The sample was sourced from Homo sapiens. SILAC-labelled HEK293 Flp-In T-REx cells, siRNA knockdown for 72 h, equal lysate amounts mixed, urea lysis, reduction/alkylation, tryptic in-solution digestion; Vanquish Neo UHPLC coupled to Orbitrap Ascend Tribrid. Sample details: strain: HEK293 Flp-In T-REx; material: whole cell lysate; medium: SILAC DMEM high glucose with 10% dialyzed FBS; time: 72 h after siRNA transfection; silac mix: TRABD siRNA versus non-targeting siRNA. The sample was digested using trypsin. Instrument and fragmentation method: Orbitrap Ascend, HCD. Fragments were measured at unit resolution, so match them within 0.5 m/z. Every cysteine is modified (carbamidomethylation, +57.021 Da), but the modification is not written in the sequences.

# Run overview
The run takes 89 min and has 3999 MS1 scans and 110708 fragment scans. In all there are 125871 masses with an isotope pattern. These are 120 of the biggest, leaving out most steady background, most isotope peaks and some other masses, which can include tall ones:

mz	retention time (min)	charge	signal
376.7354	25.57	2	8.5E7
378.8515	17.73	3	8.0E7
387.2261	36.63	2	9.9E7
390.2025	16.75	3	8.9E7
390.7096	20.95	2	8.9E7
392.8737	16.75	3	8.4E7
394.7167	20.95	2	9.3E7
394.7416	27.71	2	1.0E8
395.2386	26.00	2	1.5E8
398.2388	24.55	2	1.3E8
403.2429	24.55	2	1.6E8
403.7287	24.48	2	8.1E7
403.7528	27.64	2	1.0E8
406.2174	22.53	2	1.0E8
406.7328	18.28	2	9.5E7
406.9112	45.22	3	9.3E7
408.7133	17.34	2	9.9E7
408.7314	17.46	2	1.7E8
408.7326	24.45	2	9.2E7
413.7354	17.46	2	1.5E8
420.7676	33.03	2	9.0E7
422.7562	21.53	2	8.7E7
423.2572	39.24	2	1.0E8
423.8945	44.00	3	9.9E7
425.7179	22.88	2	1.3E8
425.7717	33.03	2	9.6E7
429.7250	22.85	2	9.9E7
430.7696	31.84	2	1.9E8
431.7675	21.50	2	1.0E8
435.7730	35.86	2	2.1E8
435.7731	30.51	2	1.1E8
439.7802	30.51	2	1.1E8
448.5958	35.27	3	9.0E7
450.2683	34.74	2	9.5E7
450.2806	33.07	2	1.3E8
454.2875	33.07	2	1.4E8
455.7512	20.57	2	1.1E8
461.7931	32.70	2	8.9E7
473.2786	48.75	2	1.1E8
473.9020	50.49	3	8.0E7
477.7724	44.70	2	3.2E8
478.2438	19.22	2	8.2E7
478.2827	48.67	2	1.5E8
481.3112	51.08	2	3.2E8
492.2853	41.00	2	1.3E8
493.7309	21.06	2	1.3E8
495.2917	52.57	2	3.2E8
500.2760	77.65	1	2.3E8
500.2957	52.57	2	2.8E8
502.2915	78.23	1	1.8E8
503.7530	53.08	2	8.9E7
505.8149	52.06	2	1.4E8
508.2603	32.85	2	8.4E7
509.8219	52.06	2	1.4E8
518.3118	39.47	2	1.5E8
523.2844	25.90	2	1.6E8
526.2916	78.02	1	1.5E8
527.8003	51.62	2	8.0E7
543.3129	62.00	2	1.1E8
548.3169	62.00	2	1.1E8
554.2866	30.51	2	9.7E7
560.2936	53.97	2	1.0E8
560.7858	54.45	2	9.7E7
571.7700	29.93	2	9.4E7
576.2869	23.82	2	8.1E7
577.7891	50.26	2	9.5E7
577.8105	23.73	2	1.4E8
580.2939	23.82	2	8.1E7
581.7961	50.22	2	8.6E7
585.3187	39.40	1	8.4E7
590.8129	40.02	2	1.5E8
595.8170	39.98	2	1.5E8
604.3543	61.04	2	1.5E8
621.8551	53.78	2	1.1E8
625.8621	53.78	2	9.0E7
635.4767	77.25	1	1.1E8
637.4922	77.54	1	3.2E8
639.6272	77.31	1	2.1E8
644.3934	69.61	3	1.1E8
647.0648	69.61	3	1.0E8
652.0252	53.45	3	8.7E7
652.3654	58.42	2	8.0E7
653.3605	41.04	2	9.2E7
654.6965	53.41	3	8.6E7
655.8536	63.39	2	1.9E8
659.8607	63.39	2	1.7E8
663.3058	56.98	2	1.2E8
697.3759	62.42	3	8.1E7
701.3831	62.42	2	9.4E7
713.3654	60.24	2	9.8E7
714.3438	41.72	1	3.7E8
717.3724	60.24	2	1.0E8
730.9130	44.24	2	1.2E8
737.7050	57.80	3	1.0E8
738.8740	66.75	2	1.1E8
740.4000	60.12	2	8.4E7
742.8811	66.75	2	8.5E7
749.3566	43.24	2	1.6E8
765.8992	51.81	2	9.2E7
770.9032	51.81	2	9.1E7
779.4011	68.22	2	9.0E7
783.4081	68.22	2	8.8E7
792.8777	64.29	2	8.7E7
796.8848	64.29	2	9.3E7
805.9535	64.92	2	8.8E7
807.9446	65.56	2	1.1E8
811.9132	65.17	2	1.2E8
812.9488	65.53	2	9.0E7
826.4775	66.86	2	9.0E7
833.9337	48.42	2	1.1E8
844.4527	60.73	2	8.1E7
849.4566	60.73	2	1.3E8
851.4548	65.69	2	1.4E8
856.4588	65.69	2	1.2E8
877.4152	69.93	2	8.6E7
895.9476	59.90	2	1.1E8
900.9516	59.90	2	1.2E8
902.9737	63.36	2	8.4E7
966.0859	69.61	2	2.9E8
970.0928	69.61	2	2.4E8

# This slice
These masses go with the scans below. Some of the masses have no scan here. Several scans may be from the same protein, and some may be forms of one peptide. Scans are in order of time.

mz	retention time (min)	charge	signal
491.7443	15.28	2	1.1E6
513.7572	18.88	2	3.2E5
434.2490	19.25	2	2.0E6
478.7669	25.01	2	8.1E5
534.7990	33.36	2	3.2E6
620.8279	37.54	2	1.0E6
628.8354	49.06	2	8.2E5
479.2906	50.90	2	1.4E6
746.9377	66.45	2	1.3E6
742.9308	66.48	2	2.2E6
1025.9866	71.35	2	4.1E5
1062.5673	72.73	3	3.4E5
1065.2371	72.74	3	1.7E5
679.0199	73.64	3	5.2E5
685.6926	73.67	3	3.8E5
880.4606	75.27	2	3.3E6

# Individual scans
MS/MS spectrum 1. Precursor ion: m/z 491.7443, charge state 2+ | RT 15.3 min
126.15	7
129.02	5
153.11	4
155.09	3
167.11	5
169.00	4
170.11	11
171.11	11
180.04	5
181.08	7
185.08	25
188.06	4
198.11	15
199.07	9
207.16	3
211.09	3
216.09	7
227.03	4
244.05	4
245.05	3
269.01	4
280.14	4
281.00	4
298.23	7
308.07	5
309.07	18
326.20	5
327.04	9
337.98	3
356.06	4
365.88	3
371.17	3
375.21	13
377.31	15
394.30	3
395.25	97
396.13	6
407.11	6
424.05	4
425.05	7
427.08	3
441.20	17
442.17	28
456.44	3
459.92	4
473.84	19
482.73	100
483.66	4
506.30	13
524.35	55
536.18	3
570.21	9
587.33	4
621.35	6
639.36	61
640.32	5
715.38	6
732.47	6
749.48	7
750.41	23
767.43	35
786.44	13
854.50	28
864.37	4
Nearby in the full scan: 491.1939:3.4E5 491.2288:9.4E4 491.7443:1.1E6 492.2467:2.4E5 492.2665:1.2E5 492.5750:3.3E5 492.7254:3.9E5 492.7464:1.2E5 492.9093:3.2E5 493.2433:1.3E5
Candidates, best first:
* QSQDEPLR(+10): 0.99
Peak assignments:
- 185.08: y1
- 298.23: y2
- 395.25: y3
- 524.35: y4
- 639.36: y5
- 767.43: y6
- 854.50: y7
- 216.09: b2
- 167.11: y1-H2O
- 377.31: y3-H2O
- 506.30: y4-H2O
- 621.35: y5-H2O
- 749.48: y6-H2O
- 750.41: y6-NH3
- 375.21: y6-H2O++
- 198.11: b2-H2O
- 326.20: b3-H2O
- 327.04: b3-NH3
- 441.20: b4-H2O
- 442.17: b4-NH3
- 570.21: b5-H2O
- 188.06: a2
- 482.73: p-H2O++
- 396.13: y3 13C
- 640.32: y5 13C

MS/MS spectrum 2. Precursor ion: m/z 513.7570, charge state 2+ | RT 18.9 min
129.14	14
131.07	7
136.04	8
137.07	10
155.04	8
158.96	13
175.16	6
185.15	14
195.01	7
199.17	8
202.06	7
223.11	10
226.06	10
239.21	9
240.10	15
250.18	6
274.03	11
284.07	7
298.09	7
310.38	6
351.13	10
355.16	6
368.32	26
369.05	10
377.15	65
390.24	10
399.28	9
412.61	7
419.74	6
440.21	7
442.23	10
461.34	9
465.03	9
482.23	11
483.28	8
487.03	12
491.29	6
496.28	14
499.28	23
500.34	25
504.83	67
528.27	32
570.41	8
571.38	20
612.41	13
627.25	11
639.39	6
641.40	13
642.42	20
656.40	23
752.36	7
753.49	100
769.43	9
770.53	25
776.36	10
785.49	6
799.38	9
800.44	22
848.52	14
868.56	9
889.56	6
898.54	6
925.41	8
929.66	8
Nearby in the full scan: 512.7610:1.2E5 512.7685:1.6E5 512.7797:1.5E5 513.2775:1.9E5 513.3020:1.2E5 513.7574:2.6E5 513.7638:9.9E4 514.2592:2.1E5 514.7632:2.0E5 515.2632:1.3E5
Candidates, best first:
* TGDPQETLR(+10): 0.99
Peak assignments:
- 185.15: y1
- 298.09: y2
- 399.28: y3
- 528.27: y4
- 656.40: y5
- 753.49: y6
- 377.15: y6++
- 868.56: y7
- 925.41: y8
- 158.96: b2
- 274.03: b3
- 499.28: b5
- 639.39: y5-NH3
- 482.23: b5-NH3
- 131.07: a2
- 504.83: p-H2O++

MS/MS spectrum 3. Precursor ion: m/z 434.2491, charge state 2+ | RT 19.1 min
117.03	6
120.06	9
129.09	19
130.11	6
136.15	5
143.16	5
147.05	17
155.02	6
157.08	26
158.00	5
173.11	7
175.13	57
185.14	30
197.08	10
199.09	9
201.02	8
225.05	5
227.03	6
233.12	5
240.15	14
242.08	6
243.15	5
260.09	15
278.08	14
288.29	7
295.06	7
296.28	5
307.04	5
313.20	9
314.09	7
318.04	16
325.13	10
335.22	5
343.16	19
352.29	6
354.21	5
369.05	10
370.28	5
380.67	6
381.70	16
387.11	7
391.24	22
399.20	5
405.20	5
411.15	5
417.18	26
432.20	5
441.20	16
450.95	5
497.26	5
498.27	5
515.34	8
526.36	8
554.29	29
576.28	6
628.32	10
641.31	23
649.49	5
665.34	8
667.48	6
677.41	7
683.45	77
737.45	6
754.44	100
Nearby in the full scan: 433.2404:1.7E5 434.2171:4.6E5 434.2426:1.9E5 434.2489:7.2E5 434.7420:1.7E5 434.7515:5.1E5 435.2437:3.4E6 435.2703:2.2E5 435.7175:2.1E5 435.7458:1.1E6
Candidates, best first:
* IAELQQR(+10): 0.99
Peak assignments:
- 313.20: y2
- 441.20: y3
- 554.29: y4
- 683.45: y5
- 754.44: y6
- 737.45: y6-NH3
- 157.08: a2
- 185.14: y1 or b2

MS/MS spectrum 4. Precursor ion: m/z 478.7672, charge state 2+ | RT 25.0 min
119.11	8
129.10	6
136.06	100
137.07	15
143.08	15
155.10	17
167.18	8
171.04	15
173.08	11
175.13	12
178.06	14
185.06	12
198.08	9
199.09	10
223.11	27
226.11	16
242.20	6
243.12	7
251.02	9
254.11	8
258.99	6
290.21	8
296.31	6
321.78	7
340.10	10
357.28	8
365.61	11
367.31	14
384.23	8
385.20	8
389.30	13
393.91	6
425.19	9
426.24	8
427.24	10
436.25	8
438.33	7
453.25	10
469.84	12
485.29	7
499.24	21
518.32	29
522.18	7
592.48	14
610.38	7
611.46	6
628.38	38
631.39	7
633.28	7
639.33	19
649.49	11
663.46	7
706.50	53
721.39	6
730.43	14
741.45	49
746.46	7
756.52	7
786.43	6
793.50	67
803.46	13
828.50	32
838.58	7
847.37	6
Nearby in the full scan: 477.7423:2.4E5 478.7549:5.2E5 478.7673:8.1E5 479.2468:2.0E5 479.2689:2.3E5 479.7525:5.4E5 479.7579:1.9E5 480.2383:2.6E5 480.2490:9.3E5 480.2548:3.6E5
Candidates, best first:
* YSGGPQIVK(+8): 0.99
Peak assignments:
- 155.10: y1
- 254.11: y2
- 367.31: y3
- 592.48: y5
- 649.49: y6
- 706.50: y7
- 793.50: y8
- 251.02: b2
- 631.39: y6-H2O
- 290.21: b3-H2O
- 223.11: a2
- 469.84: p-H2O++

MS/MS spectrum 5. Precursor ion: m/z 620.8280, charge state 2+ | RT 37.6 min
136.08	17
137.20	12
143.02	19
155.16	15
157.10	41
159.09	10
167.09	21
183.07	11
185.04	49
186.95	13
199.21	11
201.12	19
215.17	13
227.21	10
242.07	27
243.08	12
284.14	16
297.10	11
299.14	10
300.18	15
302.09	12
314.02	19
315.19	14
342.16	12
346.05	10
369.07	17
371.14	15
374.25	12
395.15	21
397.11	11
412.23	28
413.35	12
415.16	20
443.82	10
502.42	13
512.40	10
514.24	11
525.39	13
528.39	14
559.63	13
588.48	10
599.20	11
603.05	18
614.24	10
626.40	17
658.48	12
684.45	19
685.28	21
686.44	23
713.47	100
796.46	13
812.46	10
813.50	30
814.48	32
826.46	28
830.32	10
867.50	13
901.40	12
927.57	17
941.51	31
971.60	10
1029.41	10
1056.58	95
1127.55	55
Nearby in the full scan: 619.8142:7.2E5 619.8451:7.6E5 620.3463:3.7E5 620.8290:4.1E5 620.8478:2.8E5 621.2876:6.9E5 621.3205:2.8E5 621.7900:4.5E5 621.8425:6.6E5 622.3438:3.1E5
Candidates, best first:
* LADDLSTLQEK(+8): 0.99
Peak assignments:
- 155.16: y1
- 284.14: y2
- 412.23: y3
- 525.39: y4
- 626.40: y5
- 713.47: y6
- 826.46: y7
- 941.51: y8
- 1056.58: y9
- 1127.55: y10
- 185.04: b2
- 300.18: b3
- 415.16: b4
- 528.39: b5
- 167.09: b2-H2O
- 397.11: b4-H2O
- 157.10: a2

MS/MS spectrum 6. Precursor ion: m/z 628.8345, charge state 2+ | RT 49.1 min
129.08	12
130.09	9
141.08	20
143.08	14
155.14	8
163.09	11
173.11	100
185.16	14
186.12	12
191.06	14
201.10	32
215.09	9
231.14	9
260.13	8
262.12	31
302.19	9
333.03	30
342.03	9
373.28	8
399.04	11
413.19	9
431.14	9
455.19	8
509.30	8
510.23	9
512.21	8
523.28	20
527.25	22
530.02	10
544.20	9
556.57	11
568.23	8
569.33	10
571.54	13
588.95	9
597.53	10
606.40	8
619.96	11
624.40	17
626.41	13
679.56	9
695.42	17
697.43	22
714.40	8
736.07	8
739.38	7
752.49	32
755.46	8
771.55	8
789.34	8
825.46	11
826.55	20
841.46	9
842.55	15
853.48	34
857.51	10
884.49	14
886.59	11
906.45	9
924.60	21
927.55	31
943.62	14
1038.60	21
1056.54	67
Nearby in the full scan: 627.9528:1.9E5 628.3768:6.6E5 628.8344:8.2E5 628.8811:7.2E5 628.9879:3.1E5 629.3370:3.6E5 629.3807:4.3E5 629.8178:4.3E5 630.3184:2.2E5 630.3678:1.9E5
Candidates, best first:
* TVETEAVQMLK(+8): 0.99
Peak assignments:
- 155.14: y1
- 527.25: y4
- 626.41: y5
- 697.43: y6
- 826.55: y7
- 927.55: y8
- 1056.54: y9
- 201.10: b2
- 431.14: b4
- 509.30: y4-H2O
- 455.19: y8-H2O++
- 413.19: b4-H2O
- 841.46: b8-NH3
- 173.11: a2
- 302.19: a3
- 619.96: p-H2O++

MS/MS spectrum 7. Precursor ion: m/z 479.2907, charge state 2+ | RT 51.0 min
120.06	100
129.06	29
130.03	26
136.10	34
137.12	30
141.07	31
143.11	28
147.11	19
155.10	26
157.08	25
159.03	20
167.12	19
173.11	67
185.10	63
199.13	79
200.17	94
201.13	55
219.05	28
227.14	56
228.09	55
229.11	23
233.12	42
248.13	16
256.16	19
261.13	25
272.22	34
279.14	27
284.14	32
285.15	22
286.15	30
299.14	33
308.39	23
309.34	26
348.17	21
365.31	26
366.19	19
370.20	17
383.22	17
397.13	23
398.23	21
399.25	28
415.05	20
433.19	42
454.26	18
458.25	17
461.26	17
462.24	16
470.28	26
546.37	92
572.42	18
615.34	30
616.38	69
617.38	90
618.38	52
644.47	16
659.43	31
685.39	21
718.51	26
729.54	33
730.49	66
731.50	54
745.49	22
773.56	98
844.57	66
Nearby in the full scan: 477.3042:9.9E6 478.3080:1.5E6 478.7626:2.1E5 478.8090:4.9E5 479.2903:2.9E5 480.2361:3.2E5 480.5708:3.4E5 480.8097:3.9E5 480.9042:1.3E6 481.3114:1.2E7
Candidates, best first:
* LANILFTR(+10): 0.99
Peak assignments:
- 286.15: y2
- 433.19: y3
- 546.37: y4
- 659.43: y5
- 773.56: y6
- 844.57: y7
- 299.14: b3
- 157.08: a2
- 644.47: a6
- 745.49: a7
- 167.12: b2-H2O or y1-H2O
- 185.10: y1 or b2
- 470.28: p-H2O++
- 120.06: Imm-F

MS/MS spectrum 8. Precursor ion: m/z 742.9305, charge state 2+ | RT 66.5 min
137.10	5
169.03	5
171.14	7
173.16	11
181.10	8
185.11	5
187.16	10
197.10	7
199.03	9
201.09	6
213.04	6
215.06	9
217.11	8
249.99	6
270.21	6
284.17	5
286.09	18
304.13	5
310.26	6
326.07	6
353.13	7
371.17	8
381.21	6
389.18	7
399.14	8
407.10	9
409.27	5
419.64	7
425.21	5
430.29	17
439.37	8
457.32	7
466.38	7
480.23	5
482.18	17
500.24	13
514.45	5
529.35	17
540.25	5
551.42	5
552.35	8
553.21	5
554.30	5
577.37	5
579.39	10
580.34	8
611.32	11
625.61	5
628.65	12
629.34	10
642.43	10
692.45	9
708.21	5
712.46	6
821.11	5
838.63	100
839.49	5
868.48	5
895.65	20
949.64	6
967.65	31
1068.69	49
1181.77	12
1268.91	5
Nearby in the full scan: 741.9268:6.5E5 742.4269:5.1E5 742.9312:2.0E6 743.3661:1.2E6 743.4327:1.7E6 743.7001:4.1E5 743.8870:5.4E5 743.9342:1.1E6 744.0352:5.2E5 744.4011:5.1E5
Candidates, best first:
* ESSLTEPVIVGLLK: 0.99
Peak assignments:
- 430.29: y4
- 529.35: y5
- 642.43: y6
- 371.17: y7++
- 838.63: y8
- 967.65: y9
- 1068.69: y10
- 1181.77: y11
- 1268.91: y12
- 217.11: b2
- 304.13: b3
- 949.64: y9-H2O
- 199.03: b2-H2O
- 286.09: b3-H2O
- 399.14: b4-H2O
- 500.24: b5-H2O
- 629.34: b6-H2O
- 389.18: a4
- 839.49: y8 13C

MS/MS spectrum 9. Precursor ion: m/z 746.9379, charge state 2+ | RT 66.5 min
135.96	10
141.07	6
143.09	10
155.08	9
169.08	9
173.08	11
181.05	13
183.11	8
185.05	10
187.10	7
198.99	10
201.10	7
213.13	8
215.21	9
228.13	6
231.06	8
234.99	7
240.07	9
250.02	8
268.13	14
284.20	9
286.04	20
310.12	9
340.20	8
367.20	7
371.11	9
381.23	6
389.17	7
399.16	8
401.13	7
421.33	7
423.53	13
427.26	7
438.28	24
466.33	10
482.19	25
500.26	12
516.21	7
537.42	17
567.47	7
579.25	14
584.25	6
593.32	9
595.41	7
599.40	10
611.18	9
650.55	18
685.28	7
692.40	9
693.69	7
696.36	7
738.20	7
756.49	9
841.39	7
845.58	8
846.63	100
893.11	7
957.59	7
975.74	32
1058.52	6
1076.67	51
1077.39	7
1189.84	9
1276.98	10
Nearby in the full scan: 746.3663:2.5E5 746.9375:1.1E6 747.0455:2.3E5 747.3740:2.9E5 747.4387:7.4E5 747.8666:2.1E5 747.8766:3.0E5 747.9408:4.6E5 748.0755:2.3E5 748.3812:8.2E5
Compared with scan 8, the neutral mass is about 8.01 Da heavier. Shifted by that mass: scan 8's y4 to 438.28, y5 to 537.42, y6 to 650.55, y8 to 846.63, y9 to 975.74.
Candidates, best first:
* ESSLTEPVIVGLLK(+8): 0.99
Peak assignments:
- 155.08: y1
- 268.13: y2
- 381.23: y3
- 438.28: y4
- 537.42: y5
- 650.55: y6
- 846.63: y8
- 975.74: y9
- 1076.67: y10
- 1189.84: y11
- 595.41: y11++
- 1276.98: y12
- 421.33: y4-NH3
- 957.59: y9-H2O
- 198.99: b2-H2O
- 286.04: b3-H2O
- 399.16: b4-H2O
- 500.26: b5-H2O
- 389.17: a4
- 738.20: p-H2O++

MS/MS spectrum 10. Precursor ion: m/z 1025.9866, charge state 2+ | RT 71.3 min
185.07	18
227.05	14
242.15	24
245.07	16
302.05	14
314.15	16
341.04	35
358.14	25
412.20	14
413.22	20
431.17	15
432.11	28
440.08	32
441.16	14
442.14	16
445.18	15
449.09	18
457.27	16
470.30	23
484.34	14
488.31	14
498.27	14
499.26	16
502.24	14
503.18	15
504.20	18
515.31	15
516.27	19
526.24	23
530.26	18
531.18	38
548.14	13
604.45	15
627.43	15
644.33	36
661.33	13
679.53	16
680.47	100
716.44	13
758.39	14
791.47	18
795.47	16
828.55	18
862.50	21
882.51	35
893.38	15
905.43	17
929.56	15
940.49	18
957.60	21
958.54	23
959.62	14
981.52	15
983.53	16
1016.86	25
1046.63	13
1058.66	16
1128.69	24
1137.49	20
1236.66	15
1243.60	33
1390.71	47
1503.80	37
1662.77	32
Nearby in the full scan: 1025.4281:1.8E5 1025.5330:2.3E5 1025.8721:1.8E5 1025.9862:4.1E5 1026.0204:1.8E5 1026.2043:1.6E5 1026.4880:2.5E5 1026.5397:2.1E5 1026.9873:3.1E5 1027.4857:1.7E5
Candidates, best first:
* QCCVLFDFVSDPLSDLK(+8): 0.99
Peak assignments:
- 470.30: y4
- 680.47: y6
- 795.47: y7
- 882.51: y8
- 981.52: y9
- 1128.69: y10
- 1243.60: y11
- 1390.71: y12
- 1503.80: y13
- 449.09: b3
- 548.14: b4
- 661.33: b5
- 431.17: b3-H2O
- 432.11: b3-NH3
- 530.26: b4-H2O
- 531.18: b4-NH3
- 644.33: b5-NH3
- 905.43: b7-H2O
- 1016.86: p-H2O++

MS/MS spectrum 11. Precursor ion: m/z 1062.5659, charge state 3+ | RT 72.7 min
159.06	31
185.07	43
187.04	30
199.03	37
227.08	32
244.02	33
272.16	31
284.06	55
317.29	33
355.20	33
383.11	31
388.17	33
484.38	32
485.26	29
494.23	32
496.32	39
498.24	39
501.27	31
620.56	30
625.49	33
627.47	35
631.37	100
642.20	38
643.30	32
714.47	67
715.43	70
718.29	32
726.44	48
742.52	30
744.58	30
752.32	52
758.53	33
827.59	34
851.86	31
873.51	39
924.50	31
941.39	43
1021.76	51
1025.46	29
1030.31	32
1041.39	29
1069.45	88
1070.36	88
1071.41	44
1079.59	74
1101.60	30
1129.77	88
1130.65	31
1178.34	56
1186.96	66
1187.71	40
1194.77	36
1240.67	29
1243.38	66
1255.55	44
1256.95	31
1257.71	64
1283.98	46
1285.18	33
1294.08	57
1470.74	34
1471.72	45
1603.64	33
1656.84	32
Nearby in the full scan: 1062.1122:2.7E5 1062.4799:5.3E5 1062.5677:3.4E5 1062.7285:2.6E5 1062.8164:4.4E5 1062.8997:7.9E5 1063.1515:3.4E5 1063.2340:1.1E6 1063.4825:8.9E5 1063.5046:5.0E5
Candidates, best first:
* LTAQVASLTSELTTLNATIQQQDQELAGLK: 0.90
Peak assignments:
- 317.29: y3
- 388.17: y4
- 501.27: y5
- 758.53: y7
- 873.51: y8
- 1129.77: y10
- 1257.71: y11
- 1471.72: y13
- 1656.84: y15
- 1101.60: b11
- 1240.67: y11-NH3
- 187.04: a2
- 1130.65: y10 13C

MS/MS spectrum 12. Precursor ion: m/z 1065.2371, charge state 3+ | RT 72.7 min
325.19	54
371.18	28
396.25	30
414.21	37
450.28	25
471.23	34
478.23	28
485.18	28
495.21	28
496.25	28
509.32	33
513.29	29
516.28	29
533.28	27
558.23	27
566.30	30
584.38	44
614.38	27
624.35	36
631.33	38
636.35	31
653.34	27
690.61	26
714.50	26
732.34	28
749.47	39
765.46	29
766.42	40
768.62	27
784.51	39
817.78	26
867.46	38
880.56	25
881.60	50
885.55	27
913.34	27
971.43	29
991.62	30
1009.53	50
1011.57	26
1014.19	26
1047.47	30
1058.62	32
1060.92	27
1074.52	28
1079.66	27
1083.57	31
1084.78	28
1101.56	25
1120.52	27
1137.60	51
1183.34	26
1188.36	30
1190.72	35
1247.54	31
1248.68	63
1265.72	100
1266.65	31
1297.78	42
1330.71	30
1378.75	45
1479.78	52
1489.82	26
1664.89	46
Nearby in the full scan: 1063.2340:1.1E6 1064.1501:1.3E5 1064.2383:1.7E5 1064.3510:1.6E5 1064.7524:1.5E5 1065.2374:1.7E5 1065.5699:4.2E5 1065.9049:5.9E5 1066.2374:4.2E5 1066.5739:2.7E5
Relative to scan 11, the neutral mass is about 8.01 Da heavier. Recurring here: that scan's b11. Shifted by that mass: scan 11's y3 to 325.19, y4 to 396.25, y5 to 509.32, y7 to 766.42, y8 to 881.60.
Candidates, best first:
* LTAQVASLTSELTTLNATIQQQDQELAGLK(+8): 0.99
Peak assignments:
- 325.19: y3
- 396.25: y4
- 509.32: y5
- 766.42: y7
- 881.60: y8
- 1009.53: y9
- 1137.60: y10
- 1265.72: y11
- 1378.75: y12
- 1479.78: y13
- 1664.89: y15
- 1047.47: y19++
- 414.21: b4
- 513.29: b5
- 584.38: b6
- 784.51: b8
- 885.55: b9
- 1101.56: b11
- 765.46: b15++
- 749.47: y7-NH3
- 1120.52: y10-NH3
- 1248.68: y11-NH3
- 880.56: y16-H2O++
- 495.21: b5-H2O
- 496.25: b5-NH3
- 566.30: b6-H2O
- 653.34: b7-H2O
- 867.46: b9-H2O
- 1083.57: b11-H2O
- 1266.65: y11 13C

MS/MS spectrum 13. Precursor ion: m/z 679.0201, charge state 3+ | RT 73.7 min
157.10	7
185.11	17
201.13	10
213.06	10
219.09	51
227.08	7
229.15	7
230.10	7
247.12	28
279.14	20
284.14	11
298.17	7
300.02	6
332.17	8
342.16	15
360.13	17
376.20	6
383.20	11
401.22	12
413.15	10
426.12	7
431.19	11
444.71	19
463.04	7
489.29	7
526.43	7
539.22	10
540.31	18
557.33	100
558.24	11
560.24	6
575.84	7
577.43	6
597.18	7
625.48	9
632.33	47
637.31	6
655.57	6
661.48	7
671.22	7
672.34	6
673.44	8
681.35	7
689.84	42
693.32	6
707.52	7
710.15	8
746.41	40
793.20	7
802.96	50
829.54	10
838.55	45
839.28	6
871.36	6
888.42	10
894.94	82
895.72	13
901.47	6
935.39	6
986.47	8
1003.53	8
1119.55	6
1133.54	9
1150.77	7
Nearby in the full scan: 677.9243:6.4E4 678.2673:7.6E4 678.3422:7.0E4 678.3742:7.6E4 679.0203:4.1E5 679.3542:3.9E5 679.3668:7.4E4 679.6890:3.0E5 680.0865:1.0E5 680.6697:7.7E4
Candidates, best first:
* FVLALLDLFDSEDPRER: 0.99
Peak assignments:
- 557.33: y4
- 279.14: y4++
- 401.22: y6++
- 888.42: y7
- 444.71: y7++
- 1003.53: y8
- 575.84: y9++
- 632.33: y10++
- 689.84: y11++
- 746.41: y12++
- 802.96: y13++
- 838.55: y14++
- 894.94: y15++
- 247.12: b2
- 360.13: b3
- 431.19: b4
- 157.10: y1-H2O
- 539.22: y4-H2O
- 540.31: y4-NH3
- 871.36: y7-NH3
- 829.54: y14-H2O++
- 229.15: b2-H2O
- 342.16: b3-H2O
- 413.15: b4-H2O
- 219.09: a2
- 332.17: a3
- 558.24: y4 13C

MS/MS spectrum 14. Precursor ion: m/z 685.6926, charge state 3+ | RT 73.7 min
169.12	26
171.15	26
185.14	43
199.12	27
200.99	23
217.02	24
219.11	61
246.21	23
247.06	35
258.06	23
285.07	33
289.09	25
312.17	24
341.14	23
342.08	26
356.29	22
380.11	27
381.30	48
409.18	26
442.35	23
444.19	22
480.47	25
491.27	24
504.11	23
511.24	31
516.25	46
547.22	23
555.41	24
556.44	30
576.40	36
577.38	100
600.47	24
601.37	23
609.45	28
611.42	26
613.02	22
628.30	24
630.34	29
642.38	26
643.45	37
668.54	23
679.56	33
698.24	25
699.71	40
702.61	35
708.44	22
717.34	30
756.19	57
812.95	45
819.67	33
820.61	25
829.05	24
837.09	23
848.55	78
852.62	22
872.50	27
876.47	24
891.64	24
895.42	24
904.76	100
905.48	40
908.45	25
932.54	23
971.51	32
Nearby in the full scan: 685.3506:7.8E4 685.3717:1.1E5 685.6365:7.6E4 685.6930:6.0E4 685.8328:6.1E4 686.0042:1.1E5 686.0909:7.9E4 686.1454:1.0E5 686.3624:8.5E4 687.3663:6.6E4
Compared with scan 13, the neutral mass is about 20.02 Da heavier. Shared peaks include scan 13's b2. Shifted by that mass, divided by the ion's charge: that scan's y4 to 577.38, y7 to 908.45, y10++ to 642.38, y11++ to 699.71, y12++ to 756.19.
Candidates, best first:
* FVLALLDLFDSEDPR(+10)ER(+10): 0.99
Peak assignments:
- 185.14: y1
- 480.47: y3
- 577.38: y4
- 908.45: y7
- 642.38: y10++
- 699.71: y11++
- 756.19: y12++
- 812.95: y13++
- 848.55: y14++
- 904.76: y15++
- 247.06: b2
- 219.11: a2
- 342.08: y8+++ or b3-H2O

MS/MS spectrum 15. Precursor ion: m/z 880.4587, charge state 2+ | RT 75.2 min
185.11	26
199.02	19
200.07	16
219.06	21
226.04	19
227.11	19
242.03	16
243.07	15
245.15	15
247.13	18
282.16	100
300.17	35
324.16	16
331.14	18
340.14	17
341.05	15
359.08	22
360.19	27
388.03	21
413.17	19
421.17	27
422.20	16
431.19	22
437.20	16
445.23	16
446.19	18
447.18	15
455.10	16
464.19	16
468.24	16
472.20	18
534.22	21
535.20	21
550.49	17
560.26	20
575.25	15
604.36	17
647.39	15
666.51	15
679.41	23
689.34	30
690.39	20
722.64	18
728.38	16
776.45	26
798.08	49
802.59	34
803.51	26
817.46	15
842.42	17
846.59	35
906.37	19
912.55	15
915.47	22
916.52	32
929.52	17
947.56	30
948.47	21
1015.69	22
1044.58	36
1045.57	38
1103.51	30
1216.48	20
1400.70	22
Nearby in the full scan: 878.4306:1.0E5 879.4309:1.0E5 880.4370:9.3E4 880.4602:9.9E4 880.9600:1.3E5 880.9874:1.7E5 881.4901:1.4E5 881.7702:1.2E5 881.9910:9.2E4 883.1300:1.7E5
Compared with scan 14, the neutral mass is about 295.15 Da lighter. Shared peaks include scan 14's b2 and y1. Shifted by that mass: scan 14's y4 to 282.16 (y2 here).
Candidates, best first:
* FVLALLDLFDSEDPR(+10): 0.99
Peak assignments:
- 185.11: y1
- 282.16: y2
- 728.38: y6
- 1103.51: y9
- 1216.48: y10
- 1400.70: y12
- 247.13: b2
- 360.19: b3
- 431.19: b4
- 798.08: y14-H2O++
- 413.17: b4-H2O
- 219.06: a2

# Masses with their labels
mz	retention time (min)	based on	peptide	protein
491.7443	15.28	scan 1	QSQDEPLR(+10)	TARDBP
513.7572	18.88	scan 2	TGDPQETLR(+10)	NUMA1
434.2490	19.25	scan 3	IAELQQR(+10)	NUMA1 (or a close relative)
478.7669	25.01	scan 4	YSGGPQIVK(+8)	PPP2R5D
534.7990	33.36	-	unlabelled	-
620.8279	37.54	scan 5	LADDLSTLQEK(+8)	NUMA1
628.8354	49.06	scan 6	TVETEAVQMLK(+8)	PPP2R5D
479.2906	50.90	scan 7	LANILFTR(+10)	RDH14
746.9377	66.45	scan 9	ESSLTEPVIVGLLK(+8)	PPP2R5D
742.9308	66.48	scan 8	ESSLTEPVIVGLLK	PPP2R5D
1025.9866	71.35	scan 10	QCCVLFDFVSDPLSDLK(+8)	PPP2R5D (or a close relative)
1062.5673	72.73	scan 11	LTAQVASLTSELTTLNATIQQQDQELAGLK	NUMA1
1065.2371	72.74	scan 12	LTAQVASLTSELTTLNATIQQQDQELAGLK(+8)	NUMA1
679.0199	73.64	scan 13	FVLALLDLFDSEDPRER	PPP2R5D
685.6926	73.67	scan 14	FVLALLDLFDSEDPR(+10)ER(+10)	PPP2R5D
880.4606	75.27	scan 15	FVLALLDLFDSEDPR(+10)	PPP2R5D

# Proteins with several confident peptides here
- Scans 2, 3, 5, 11 and 12: 4 peptides of Nuclear mitotic apparatus protein 1 (NUMA1, Q14980). These scans cover residues 496-525, 898-908, 1920-1926 and 1958-1966 of its 2115 residues. 1 of the peptides could also come from a close relative.
- Scans 4, 6, 8, 9, 10, 13, 14 and 15: 6 peptides of Serine/threonine-protein phosphatase 2A 56 kDa regulatory subunit delta isoform (PPP2R5D, Q14738). These scans cover residues 74-82, 124-140, 239-255, 354-367 and 550-560 of its 602 residues. 1 of the peptides could also come from a close relative.